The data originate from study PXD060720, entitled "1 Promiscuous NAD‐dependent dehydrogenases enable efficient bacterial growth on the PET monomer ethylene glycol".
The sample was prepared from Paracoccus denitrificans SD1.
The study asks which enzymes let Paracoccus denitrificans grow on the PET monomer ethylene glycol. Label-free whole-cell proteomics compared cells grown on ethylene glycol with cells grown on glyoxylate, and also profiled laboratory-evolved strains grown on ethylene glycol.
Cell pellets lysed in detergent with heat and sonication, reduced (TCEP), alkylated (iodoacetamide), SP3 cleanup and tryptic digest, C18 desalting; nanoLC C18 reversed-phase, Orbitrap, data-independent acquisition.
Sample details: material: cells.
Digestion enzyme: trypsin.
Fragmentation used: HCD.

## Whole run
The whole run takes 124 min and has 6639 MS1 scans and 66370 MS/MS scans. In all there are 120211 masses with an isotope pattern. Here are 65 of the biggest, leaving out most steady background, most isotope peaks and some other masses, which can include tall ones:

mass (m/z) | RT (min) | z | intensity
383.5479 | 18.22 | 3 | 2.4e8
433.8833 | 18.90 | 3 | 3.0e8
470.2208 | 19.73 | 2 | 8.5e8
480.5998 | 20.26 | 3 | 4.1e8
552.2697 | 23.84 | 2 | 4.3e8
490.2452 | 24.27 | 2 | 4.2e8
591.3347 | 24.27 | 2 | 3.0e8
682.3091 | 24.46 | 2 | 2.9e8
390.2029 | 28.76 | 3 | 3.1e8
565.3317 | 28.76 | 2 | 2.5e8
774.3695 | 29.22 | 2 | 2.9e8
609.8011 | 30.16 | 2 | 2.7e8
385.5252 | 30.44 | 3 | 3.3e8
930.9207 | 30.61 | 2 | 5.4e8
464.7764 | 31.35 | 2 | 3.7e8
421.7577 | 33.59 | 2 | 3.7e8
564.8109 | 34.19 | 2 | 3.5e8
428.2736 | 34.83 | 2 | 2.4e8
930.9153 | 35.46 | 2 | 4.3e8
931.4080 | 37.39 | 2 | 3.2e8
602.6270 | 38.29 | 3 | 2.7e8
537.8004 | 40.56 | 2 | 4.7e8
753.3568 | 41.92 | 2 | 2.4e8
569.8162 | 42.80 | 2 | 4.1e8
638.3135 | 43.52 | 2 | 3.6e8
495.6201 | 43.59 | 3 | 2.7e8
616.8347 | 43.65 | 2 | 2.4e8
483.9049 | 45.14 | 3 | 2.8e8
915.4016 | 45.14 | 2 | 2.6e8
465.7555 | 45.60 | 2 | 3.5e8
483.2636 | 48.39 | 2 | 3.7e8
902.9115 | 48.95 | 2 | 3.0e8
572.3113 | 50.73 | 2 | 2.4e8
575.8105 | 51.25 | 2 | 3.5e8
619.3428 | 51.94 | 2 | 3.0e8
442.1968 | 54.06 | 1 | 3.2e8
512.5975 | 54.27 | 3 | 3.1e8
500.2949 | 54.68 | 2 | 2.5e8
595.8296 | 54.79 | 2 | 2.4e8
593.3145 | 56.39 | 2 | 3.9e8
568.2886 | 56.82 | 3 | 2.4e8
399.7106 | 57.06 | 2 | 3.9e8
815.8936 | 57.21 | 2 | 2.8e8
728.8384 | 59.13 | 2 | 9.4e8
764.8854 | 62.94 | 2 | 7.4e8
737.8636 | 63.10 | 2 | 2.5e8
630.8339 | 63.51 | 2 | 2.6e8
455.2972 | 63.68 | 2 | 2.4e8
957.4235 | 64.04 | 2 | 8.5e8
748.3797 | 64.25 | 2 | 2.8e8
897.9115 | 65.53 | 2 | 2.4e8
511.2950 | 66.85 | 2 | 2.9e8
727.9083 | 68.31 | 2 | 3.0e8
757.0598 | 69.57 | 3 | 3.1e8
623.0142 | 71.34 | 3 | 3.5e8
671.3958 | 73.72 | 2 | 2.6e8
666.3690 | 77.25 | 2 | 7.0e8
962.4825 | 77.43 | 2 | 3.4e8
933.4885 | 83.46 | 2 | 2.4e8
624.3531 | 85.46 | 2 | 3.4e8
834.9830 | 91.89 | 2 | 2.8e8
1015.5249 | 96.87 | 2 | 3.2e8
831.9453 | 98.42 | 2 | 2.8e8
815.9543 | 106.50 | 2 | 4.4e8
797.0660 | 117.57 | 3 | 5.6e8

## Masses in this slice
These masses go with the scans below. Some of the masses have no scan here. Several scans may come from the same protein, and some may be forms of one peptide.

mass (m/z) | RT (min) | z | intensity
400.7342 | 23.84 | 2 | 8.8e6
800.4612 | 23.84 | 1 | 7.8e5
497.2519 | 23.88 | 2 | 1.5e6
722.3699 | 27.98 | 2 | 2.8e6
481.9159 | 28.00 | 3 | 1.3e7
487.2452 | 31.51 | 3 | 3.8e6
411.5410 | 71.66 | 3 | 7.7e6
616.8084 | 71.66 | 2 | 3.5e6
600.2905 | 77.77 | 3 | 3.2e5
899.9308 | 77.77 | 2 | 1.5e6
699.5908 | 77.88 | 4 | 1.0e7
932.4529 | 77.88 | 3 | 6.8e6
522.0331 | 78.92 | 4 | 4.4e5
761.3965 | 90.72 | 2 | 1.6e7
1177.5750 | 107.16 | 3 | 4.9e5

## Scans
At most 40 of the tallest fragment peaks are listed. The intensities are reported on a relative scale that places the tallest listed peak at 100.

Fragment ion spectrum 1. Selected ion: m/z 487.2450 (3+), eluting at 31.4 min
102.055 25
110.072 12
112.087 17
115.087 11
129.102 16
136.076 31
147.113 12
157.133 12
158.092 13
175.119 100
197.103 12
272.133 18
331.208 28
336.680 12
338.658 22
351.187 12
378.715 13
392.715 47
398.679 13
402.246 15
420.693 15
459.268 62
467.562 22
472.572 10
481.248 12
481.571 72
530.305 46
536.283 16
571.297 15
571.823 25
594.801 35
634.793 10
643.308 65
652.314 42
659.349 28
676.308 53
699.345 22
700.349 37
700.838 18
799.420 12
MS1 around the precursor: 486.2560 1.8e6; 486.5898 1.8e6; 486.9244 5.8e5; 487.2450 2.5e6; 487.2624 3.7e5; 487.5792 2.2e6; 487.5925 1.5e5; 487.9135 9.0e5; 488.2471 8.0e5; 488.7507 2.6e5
Hits:
1. RDWLGRPGTMDR (90%)
Fragment matches:
102.055 25 ?
110.072 12 ?
112.087 17 imm(R-NH3)
115.087 11 ?
129.102 16 ?
136.076 31 ?
147.113 12 ?
157.133 12 ?
158.092 13 y(1)-NH3
175.119 100 y(1)
197.103 12 ?
272.133 18 b(2)
331.208 28 ?
336.680 12 ?
338.658 22 y(6)(2+)
351.187 12 ?
378.715 13 ?
392.715 47 b(6)(2+)
398.679 13 ?
402.246 15 ?
420.693 15 ?
459.268 62 ?
467.562 22 ?
472.572 10 ?
481.248 12 ?
481.571 72 p-NH3(3+)
530.305 46 ?
536.283 16 ?
571.297 15 b(4)
571.823 25 ?
594.801 35 y(10)(2+)
634.793 10 b(11)-NH3(2+)
643.308 65 b(11)(2+)
652.314 42 y(11)(2+)
659.349 28 ?
676.308 53 y(6)
699.345 22 ?
700.349 37 ?
700.838 18 ?
799.420 12 ?
Probably mixed in: LGHEVYVEAGAGVR [z=3] - y(3) 331.208, y(4) 402.246, y(5) 459.268, y(6) 530.305, b(5) 536.283, y(7) 659.349, b(6) 699.345

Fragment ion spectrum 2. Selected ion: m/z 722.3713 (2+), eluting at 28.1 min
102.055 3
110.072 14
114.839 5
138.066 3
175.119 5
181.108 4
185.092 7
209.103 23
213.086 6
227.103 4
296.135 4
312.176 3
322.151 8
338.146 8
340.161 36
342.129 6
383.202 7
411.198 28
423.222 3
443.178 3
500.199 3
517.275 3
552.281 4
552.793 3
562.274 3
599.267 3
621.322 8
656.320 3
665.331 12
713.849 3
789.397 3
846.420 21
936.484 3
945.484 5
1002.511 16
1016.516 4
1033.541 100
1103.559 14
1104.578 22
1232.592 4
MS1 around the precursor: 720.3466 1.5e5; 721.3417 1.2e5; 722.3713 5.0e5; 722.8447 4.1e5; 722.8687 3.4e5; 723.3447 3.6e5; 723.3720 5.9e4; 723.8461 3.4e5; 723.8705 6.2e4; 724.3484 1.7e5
Hits:
1. TTHAPGAVNFATTR (90%)
Fragment matches:
102.055 3 ?
110.072 14 imm(H)
114.839 5 ?
138.066 3 ?
175.119 5 y(1)
181.108 4 internal HA-CO
185.092 7 b(2)-H2O
209.103 23 internal HA
213.086 6 ?
227.103 4 ?
296.135 4 ?
312.176 3 ?
322.151 8 b(3)-H2O
338.146 8 ?
340.161 36 b(3)
342.129 6 ?
383.202 7 a(4)
411.198 28 b(4)
423.222 3 ?
443.178 3 ?
500.199 3 ?
517.275 3 y(10)(2+)
552.281 4 ?
552.793 3 y(11)(2+)
562.274 3 ?
599.267 3 ?
621.322 8 y(12)(2+)
656.320 3 ?
665.331 12 ?
713.849 3 ?
789.397 3 ?
846.420 21 ?
936.484 3 y(9)
945.484 5 ?
1002.511 16 ?
1016.516 4 y(10)-NH3
1033.541 100 y(10)
1103.559 14 ?
1104.578 22 y(11)
1232.592 4 ?

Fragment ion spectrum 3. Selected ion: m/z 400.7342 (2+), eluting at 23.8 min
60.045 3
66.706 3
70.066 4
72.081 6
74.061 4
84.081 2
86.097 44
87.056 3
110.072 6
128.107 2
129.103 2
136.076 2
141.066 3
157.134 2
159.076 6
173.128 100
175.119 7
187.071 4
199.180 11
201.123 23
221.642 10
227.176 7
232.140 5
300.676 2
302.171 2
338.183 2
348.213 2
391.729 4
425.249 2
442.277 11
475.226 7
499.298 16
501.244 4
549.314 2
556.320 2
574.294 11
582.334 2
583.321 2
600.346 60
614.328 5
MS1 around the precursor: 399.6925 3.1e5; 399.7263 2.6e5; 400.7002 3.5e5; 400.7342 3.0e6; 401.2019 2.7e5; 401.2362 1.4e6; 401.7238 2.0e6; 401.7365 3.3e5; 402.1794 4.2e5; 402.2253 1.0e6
Hits:
1. SITGPGLR (98%)
Fragment matches:
60.045 3 a(1)
66.706 3 ?
70.066 4 imm(P)
72.081 6 ?
74.061 4 imm(T)
84.081 2 ?
86.097 44 imm(L/I)
87.056 3 ?
110.072 6 ?
128.107 2 ?
129.103 2 ?
136.076 2 ?
141.066 3 internal TG-H2O
157.134 2 ?
159.076 6 internal TG
173.128 100 a(2)
175.119 7 y(1)
187.071 4 ?
199.180 11 ?
201.123 23 b(2)
221.642 10 y(4)(2+)
227.176 7 ?
232.140 5 ?
300.676 2 y(6)(2+)
302.171 2 b(3)
338.183 2 ?
348.213 2 y(7)-H2O(2+)
391.729 4 p-H2O(2+)
425.249 2 y(4)-NH3
442.277 11 y(4)
475.226 7 ?
499.298 16 y(5)
501.244 4 ?
549.314 2 ?
556.320 2 ?
574.294 11 ?
582.334 2 y(6)-H2O
583.321 2 y(6)-NH3
600.346 60 y(6)
614.328 5 ?

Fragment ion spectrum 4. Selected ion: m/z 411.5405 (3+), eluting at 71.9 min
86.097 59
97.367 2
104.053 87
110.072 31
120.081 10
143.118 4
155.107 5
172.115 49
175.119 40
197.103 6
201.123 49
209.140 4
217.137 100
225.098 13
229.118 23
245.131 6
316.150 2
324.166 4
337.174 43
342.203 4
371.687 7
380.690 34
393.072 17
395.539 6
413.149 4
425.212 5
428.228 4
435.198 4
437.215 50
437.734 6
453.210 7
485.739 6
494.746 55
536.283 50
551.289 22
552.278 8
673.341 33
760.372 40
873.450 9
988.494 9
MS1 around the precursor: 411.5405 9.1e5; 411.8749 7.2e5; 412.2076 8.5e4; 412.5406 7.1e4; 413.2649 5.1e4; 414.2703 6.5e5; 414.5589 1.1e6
Hits:
1. MIDLSHVFDR (99%)
Fragment matches:
86.097 59 imm(L/I)
97.367 2 ?
104.053 87 imm(M)
110.072 31 imm(H)
120.081 10 imm(F)
143.118 4 ?
155.107 5 ?
172.115 49 ?
175.119 40 y(1)
197.103 6 internal SH-CO
201.123 49 internal LS
209.140 4 ?
217.137 100 a(2)
225.098 13 internal SH
229.118 23 internal ID
245.131 6 b(2)
316.150 2 internal DLS
324.166 4 internal SHV
337.174 43 y(5)(2+)
342.203 4 internal IDL
371.687 7 y(6)-H2O(2+)
380.690 34 y(6)(2+)
393.072 17 ?
395.539 6 ?
413.149 4 ?
425.212 5 ?
428.228 4 y(7)-H2O(2+)
435.198 4 ?
437.215 50 y(3)
437.734 6 ?
453.210 7 internal DLSH
485.739 6 y(8)-H2O(2+)
494.746 55 y(8)(2+)
536.283 50 y(4)
551.289 22 y(9)(2+)
552.278 8 ?
673.341 33 y(5)
760.372 40 y(6)
873.450 9 y(7)
988.494 9 ?

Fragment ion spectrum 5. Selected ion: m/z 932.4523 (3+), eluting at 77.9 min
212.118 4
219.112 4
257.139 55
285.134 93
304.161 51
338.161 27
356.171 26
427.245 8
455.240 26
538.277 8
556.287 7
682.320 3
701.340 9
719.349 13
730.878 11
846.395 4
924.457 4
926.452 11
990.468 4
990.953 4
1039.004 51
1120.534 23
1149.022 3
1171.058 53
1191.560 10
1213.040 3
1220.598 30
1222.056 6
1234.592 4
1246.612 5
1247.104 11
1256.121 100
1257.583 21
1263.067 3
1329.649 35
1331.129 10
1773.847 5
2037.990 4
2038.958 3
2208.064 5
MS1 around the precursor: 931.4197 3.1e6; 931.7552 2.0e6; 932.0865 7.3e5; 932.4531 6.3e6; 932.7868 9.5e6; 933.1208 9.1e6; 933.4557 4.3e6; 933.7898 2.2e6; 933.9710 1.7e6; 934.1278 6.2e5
Hits:
1. HFAVTYPDQFELRPFTPVSGSDER (90%)
Fragment matches:
212.118 4 ?
219.112 4 internal FA
257.139 55 a(2)
285.134 93 b(2)
304.161 51 y(2)
338.161 27 b(3)-H2O
356.171 26 b(3)
427.245 8 a(4)
455.240 26 b(4)
538.277 8 b(5)-H2O
556.287 7 b(5)
682.320 3 ?
701.340 9 b(6)-H2O
719.349 13 b(6)
730.878 11 y(13)(2+)
846.395 4 y(8)
924.457 4 y(16)-NH3(2+)
926.452 11 p-H2O(3+)
990.468 4 y(17)(2+)
990.953 4 ?
1039.004 51 y(18)(2+)
1120.534 23 y(19)(2+)
1149.022 3 ?
1171.058 53 y(20)(2+)
1191.560 10 y(11)
1213.040 3 ?
1220.598 30 y(21)(2+)
1222.056 6 ?
1234.592 4 ?
1246.612 5 ?
1247.104 11 y(22)-H2O(2+)
1256.121 100 y(22)(2+)
1257.583 21 ?
1263.067 3 ?
1329.649 35 y(23)(2+)
1331.129 10 ?
1773.847 5 ?
2037.990 4 ?
2038.958 3 ?
2208.064 5 ?

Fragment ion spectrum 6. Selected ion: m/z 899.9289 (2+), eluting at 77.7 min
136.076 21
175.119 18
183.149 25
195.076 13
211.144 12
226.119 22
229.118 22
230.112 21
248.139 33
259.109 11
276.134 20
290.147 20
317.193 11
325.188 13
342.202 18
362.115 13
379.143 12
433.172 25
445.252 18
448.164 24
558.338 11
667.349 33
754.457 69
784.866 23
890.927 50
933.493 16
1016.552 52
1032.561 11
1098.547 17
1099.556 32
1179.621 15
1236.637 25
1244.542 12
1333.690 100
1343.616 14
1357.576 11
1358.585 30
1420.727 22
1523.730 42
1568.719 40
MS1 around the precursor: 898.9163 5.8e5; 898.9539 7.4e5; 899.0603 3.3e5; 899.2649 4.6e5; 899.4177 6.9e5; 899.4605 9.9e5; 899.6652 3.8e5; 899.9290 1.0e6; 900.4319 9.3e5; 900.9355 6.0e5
Hits:
1. QFCSPGYDFPVIQAAR (90%)
Fragment matches:
136.076 21 imm(Y)
175.119 18 y(1)
183.149 25 ?
195.076 13 ?
211.144 12 ?
226.119 22 ?
229.118 22 ?
230.112 21 ?
248.139 33 a(2)
259.109 11 b(2)-NH3
276.134 20 b(2)
290.147 20 ?
317.193 11 y(3)
325.188 13 ?
342.202 18 ?
362.115 13 b(3)-NH3
379.143 12 b(3)
433.172 25 internal PGYD
445.252 18 y(4)
448.164 24 b(4)-H2O
558.338 11 y(5)
667.349 33 y(12)(2+)
754.457 69 y(7)
784.866 23 ?
890.927 50 p-H2O(2+)
933.493 16 ?
1016.552 52 y(9)
1032.561 11 ?
1098.547 17 ?
1099.556 32 ?
1179.621 15 y(10)
1236.637 25 y(11)
1244.542 12 ?
1333.690 100 y(12)
1343.616 14 ?
1357.576 11 ?
1358.585 30 ?
1420.727 22 y(13)
1523.730 42 y(14)
1568.719 40 ?

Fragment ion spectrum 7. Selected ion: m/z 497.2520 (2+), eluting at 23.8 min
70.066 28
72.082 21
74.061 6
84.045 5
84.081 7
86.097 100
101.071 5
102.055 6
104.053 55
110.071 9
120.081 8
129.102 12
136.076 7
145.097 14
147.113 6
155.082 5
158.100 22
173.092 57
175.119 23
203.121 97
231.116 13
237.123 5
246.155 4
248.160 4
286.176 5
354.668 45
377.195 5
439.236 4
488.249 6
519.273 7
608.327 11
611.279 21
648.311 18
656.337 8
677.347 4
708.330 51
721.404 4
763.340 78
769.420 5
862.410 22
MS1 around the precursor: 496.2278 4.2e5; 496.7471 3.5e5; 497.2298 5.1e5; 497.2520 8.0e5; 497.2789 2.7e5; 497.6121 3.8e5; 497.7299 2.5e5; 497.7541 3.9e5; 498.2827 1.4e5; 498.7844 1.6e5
Hits:
1. TALPDGTYR (99%)
Fragment matches:
70.066 28 imm(P)
72.082 21 ?
74.061 6 a(1)
84.045 5 ?
84.081 7 ?
86.097 100 imm(L/I)
101.071 5 ?
102.055 6 ?
104.053 55 ?
110.071 9 ?
120.081 8 ?
129.102 12 ?
136.076 7 imm(Y)
145.097 14 a(2)
147.113 6 ?
155.082 5 b(2)-H2O
158.100 22 ?
173.092 57 b(2)
175.119 23 y(1)
203.121 97 ?
231.116 13 ?
237.123 5 ?
246.155 4 ?
248.160 4 ?
286.176 5 b(3)
354.668 45 y(6)(2+)
377.195 5 ?
439.236 4 ?
488.249 6 p-H2O(2+)
519.273 7 ?
608.327 11 ?
611.279 21 y(5)
648.311 18 ?
656.337 8 ?
677.347 4 ?
708.330 51 y(6)
721.404 4 ?
763.340 78 ?
769.420 5 ?
862.410 22 ?
Probably mixed in: MVDENMVR [z=2] - b(2) 231.116, y(4) 519.273, y(5) 648.311, y(6) 763.340, y(7) 862.410

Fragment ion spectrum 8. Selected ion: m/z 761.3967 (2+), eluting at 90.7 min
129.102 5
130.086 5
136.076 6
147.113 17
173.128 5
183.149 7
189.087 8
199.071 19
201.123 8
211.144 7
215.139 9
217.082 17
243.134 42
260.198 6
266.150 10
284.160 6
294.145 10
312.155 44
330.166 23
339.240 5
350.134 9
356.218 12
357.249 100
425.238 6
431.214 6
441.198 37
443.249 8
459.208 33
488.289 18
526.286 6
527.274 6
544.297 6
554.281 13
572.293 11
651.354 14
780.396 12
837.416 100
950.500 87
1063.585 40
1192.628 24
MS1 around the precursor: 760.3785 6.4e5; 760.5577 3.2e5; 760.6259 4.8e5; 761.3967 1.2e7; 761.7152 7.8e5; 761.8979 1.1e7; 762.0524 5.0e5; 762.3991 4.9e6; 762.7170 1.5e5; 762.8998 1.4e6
Hits:
1. ESLEILGEYMPLK (99%)
Fragment matches:
129.102 5 y(1)-H2O
130.086 5 y(1)-NH3
136.076 6 imm(Y)
147.113 17 y(1)
173.128 5 internal SL-CO
183.149 7 internal PL-CO
189.087 8 a(2)
199.071 19 b(2)-H2O
201.123 8 internal SL
211.144 7 internal PL
215.139 9 internal LE-CO
217.082 17 b(2)
243.134 42 internal LE
260.198 6 y(2)
266.150 10 ?
284.160 6 ?
294.145 10 ?
312.155 44 b(3)-H2O
330.166 23 b(3)
339.240 5 y(3)-H2O
350.134 9 internal GEY
356.218 12 internal LEI
357.249 100 y(3)
425.238 6 ?
431.214 6 a(4)
441.198 37 b(4)-H2O
443.249 8 internal SLEI
459.208 33 b(4)
488.289 18 y(4)
526.286 6 ?
527.274 6 ?
544.297 6 a(5)
554.281 13 b(5)-H2O
572.293 11 b(5)
651.354 14 y(5)
780.396 12 y(6)
837.416 100 y(7)
950.500 87 y(8)
1063.585 40 y(9)
1192.628 24 y(10)

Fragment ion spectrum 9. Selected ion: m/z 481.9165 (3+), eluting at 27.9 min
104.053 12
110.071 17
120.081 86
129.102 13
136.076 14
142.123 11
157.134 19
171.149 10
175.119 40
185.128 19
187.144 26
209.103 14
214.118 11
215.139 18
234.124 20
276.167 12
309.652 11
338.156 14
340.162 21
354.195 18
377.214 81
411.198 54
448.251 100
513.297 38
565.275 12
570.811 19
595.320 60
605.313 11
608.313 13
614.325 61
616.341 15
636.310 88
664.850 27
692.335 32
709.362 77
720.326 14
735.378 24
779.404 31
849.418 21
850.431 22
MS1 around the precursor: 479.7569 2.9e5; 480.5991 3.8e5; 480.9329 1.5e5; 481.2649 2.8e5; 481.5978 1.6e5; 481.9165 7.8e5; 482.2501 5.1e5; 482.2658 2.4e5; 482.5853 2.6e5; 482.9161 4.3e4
Same neutral mass as scan 2, at another charge and at about the same time. The peaks in common include scan 2's b(3), b(4) and y(1).
Hits:
1. TTHAPGAVNFATTR (99%)
Fragment matches:
104.053 12 ?
110.071 17 imm(H)
120.081 86 imm(F)
129.102 13 ?
136.076 14 ?
142.123 11 ?
157.134 19 ?
171.149 10 ?
175.119 40 y(1)
185.128 19 ?
187.144 26 ?
209.103 14 internal HA
214.118 11 internal VN
215.139 18 ?
234.124 20 ?
276.167 12 y(2)
309.652 11 b(7)-H2O(2+)
338.156 14 ?
340.162 21 b(3)
354.195 18 ?
377.214 81 y(3)
411.198 54 b(4)
448.251 100 y(4)
513.297 38 ?
565.275 12 b(6)
570.811 19 ?
595.320 60 y(5)
605.313 11 ?
608.313 13 a(7)
614.325 61 ?
616.341 15 ?
636.310 88 b(7)
664.850 27 ?
692.335 32 y(6)-NH3
709.362 77 y(6)
720.326 14 ?
735.378 24 b(8)
779.404 31 ?
849.418 21 b(9)
850.431 22 ?

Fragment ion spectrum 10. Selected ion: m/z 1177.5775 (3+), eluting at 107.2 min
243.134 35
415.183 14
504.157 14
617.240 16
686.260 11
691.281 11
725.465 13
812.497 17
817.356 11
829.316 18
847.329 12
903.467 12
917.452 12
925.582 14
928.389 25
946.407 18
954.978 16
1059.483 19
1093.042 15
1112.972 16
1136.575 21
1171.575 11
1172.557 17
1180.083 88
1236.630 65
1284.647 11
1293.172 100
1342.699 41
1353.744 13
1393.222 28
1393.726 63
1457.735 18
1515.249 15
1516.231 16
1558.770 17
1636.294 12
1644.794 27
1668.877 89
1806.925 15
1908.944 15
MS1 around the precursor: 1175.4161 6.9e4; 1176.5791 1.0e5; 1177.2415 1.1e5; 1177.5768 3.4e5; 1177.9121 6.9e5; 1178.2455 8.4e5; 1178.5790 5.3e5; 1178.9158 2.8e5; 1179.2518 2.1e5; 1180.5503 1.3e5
Hits:
1. LEGDSDETVLISSYLCHPSMANNELSGPLGLLR (90%)
Fragment matches:
243.134 35 b(2)
415.183 14 b(4)
504.157 14 ?
617.240 16 b(6)
686.260 11 ?
691.281 11 ?
725.465 13 y(7)
812.497 17 y(8)
817.356 11 ?
829.316 18 b(8)-H2O
847.329 12 b(8)
903.467 12 y(17)(2+)
917.452 12 ?
925.582 14 y(9)
928.389 25 b(9)-H2O
946.407 18 b(9)
954.978 16 y(18)(2+)
1059.483 19 b(10)
1093.042 15 y(20)(2+)
1112.972 16 ?
1136.575 21 y(21)(2+)
1171.575 11 p-H2O(3+)
1172.557 17 b(11)
1180.083 88 y(22)(2+)
1236.630 65 y(23)(2+)
1284.647 11 y(24)-NH3(2+)
1293.172 100 y(24)(2+)
1342.699 41 y(25)(2+)
1353.744 13 y(13)
1393.222 28 y(26)(2+)
1393.726 63 y(26)(2+) M+1
1457.735 18 y(27)(2+)
1515.249 15 y(28)(2+)
1516.231 16 ?
1558.770 17 y(29)(2+)
1636.294 12 y(31)-NH3(2+)
1644.794 27 y(31)(2+)
1668.877 89 y(16)
1806.925 15 ?
1908.944 15 y(18)

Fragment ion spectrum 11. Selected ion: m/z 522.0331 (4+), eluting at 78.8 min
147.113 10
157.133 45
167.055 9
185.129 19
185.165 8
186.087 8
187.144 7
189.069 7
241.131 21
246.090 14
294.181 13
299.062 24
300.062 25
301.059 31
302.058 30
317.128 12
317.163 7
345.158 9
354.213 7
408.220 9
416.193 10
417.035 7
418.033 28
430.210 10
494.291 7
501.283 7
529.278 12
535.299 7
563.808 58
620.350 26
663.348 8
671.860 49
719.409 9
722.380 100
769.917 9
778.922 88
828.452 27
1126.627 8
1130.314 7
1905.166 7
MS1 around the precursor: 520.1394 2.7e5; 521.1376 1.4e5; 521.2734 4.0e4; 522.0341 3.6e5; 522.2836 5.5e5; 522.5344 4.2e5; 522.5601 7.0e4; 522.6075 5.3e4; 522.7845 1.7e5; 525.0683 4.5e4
Hits:
1. LAGGMVLTCLGGHRPTLNFK (90%)
Fragment matches:
147.113 10 y(1)
157.133 45 a(2)
167.055 9 ?
185.129 19 b(2)
185.165 8 ?
186.087 8 internal AGG
187.144 7 ?
189.069 7 internal GM
241.131 21 ?
246.090 14 internal GGM
294.181 13 y(2)
299.062 24 ?
300.062 25 ?
301.059 31 ?
302.058 30 ?
317.128 12 internal AGGM
317.163 7 ?
345.158 9 internal GGMV
354.213 7 ?
408.220 9 y(3)
416.193 10 ?
417.035 7 ?
418.033 28 ?
430.210 10 b(5)
494.291 7 ?
501.283 7 a(6)
529.278 12 b(6)
535.299 7 y(9)(2+)
563.808 58 y(10)(2+)
620.350 26 y(11)(2+)
663.348 8 y(12)-NH3(2+)
671.860 49 y(12)(2+)
719.409 9 y(6)
722.380 100 y(13)(2+)
769.917 9 y(14)-H2O(2+)
778.922 88 y(14)(2+)
828.452 27 y(15)(2+)
1126.627 8 ?
1130.314 7 ?
1905.166 7 ?

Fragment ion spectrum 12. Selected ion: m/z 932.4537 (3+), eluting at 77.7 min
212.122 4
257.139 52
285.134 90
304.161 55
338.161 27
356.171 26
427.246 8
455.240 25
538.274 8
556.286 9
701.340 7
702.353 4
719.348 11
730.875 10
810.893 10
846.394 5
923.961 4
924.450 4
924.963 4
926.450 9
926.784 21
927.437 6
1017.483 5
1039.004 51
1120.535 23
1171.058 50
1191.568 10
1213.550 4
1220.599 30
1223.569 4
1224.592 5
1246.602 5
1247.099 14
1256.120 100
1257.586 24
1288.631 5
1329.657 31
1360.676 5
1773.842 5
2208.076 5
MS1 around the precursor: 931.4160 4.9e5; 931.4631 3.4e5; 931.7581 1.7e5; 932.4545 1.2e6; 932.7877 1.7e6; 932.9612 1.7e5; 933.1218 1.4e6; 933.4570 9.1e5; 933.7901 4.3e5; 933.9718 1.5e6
The same precursor as scan 5 and at about the same time. The peaks in common include scan 5's y(11), y(13)(2+), y(18)(2+), y(19)(2+), y(20)(2+), y(21)(2+), y(22)(2+) and y(23)(2+).
Hits:
1. HFAVTYPDQFELRPFTPVSGSDER (90%)
Fragment matches:
212.122 4 ?
257.139 52 a(2)
285.134 90 b(2)
304.161 55 y(2)
338.161 27 b(3)-H2O
356.171 26 b(3)
427.246 8 a(4)
455.240 25 b(4)
538.274 8 b(5)-H2O
556.286 9 b(5)
701.340 7 b(6)-H2O
702.353 4 ?
719.348 11 b(6)
730.875 10 y(13)(2+)
810.893 10 ?
846.394 5 y(8)
923.961 4 y(16)-H2O(2+)
924.450 4 y(16)-NH3(2+)
924.963 4 b(15)(2+)
926.450 9 p-H2O(3+)
926.784 21 p-NH3(3+)
927.437 6 ?
1017.483 5 ?
1039.004 51 y(18)(2+)
1120.535 23 y(19)(2+)
1171.058 50 y(20)(2+)
1191.568 10 y(11)
1213.550 4 ?
1220.599 30 y(21)(2+)
1223.569 4 ?
1224.592 5 ?
1246.602 5 b(22)(2+)
1247.099 14 y(22)-H2O(2+)
1256.120 100 y(22)(2+)
1257.586 24 ?
1288.631 5 ?
1329.657 31 y(23)(2+)
1360.676 5 ?
1773.842 5 ?
2208.076 5 ?

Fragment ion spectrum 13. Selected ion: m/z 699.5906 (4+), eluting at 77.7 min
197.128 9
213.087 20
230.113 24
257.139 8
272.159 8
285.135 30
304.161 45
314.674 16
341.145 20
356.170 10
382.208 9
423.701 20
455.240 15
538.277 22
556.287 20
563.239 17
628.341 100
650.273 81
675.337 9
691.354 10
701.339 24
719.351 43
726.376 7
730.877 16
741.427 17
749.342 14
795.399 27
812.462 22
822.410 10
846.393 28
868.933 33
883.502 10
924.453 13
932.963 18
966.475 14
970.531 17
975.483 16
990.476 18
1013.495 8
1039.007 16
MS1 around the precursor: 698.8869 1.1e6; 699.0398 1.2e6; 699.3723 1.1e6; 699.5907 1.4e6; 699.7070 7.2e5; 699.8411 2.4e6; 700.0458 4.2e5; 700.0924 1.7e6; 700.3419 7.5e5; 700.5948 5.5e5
Same neutral mass as scan 5, at another charge and at about the same time. The peaks in common include that scan's b(4), b(5), b(6), y(2), y(8), y(13)(2+), y(17)(2+) and y(18)(2+).
Hits:
1. HFAVTYPDQFELRPFTPVSGSDER (99%)
Fragment matches:
197.128 9 internal PV
213.087 20 internal PD
230.113 24 ?
257.139 8 a(2)
272.159 8 internal AVT
285.135 30 b(2)
304.161 45 y(2)
314.674 16 ?
341.145 20 internal PDQ
356.170 10 b(3)
382.208 9 ?
423.701 20 y(8)(2+)
455.240 15 b(4)
538.277 22 b(5)-H2O
556.287 20 b(5)
563.239 17 y(5)
628.341 100 ?
650.273 81 y(6)
675.337 9 ?
691.354 10 a(6)
701.339 24 b(6)-H2O
719.351 43 b(6)
726.376 7 ?
730.877 16 y(13)(2+)
741.427 17 ?
749.342 14 y(7)
795.399 27 y(14)(2+)
812.462 22 ?
822.410 10 ?
846.393 28 y(8)
868.933 33 y(15)(2+)
883.502 10 ?
924.453 13 y(16)-NH3(2+)
932.963 18 y(16)(2+)
966.475 14 b(16)-H2O(2+)
970.531 17 ?
975.483 16 b(16)(2+)
990.476 18 y(17)(2+)
1013.495 8 ?
1039.007 16 y(18)(2+)

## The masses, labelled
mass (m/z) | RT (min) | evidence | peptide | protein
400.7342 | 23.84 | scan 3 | SITGPGLR | DUF4910 domain-containing protein (A1AY62)
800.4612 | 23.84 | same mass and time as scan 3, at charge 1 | SITGPGLR | DUF4910 domain-containing protein (A1AY62)
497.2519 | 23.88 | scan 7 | TALPDGTYR | DUF4910 domain-containing protein (A1AY62)
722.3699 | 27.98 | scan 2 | TTHAPGAVNFATTR | DUF4910 domain-containing protein (A1AY62)
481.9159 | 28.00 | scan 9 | TTHAPGAVNFATTR | DUF4910 domain-containing protein (A1AY62)
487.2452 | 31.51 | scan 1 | RDWLGRPGTMDR | DUF4910 domain-containing protein (A1AY62)
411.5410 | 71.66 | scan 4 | MIDLSHVFDR | DUF4910 domain-containing protein (A1AY62)
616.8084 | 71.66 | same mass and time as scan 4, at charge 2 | MIDLSHVFDR | DUF4910 domain-containing protein (A1AY62)
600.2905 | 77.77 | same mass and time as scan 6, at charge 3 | QFCSPGYDFPVIQAAR | DUF4910 domain-containing protein (A1AY62)
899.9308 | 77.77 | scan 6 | QFCSPGYDFPVIQAAR | DUF4910 domain-containing protein (A1AY62)
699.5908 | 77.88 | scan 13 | HFAVTYPDQFELRPFTPVSGSDER | DUF4910 domain-containing protein (A1AY62)
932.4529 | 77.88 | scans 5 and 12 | HFAVTYPDQFELRPFTPVSGSDER | DUF4910 domain-containing protein (A1AY62)
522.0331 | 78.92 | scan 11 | LAGGMVLTCLGGHRPTLNFK | DUF4910 domain-containing protein (A1AY62)
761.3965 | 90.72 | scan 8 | ESLEILGEYMPLK | DUF4910 domain-containing protein (A1AY62)
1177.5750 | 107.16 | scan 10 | LEGDSDETVLISSYLCHPSMANNELSGPLGLLR | DUF4910 domain-containing protein (A1AY62)

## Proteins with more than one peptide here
- Scans 1, 2, 3, 4, 5, 6, 7, 8, 9, 10, 11, 12 and 13: 10 peptides of DUF4910 domain-containing protein (Pden_0089, A1AY62). These scans cover residues 1-10, 17-37, 132-140, 145-191, 232-251, 255-266 and 270-309 of its 443 residues.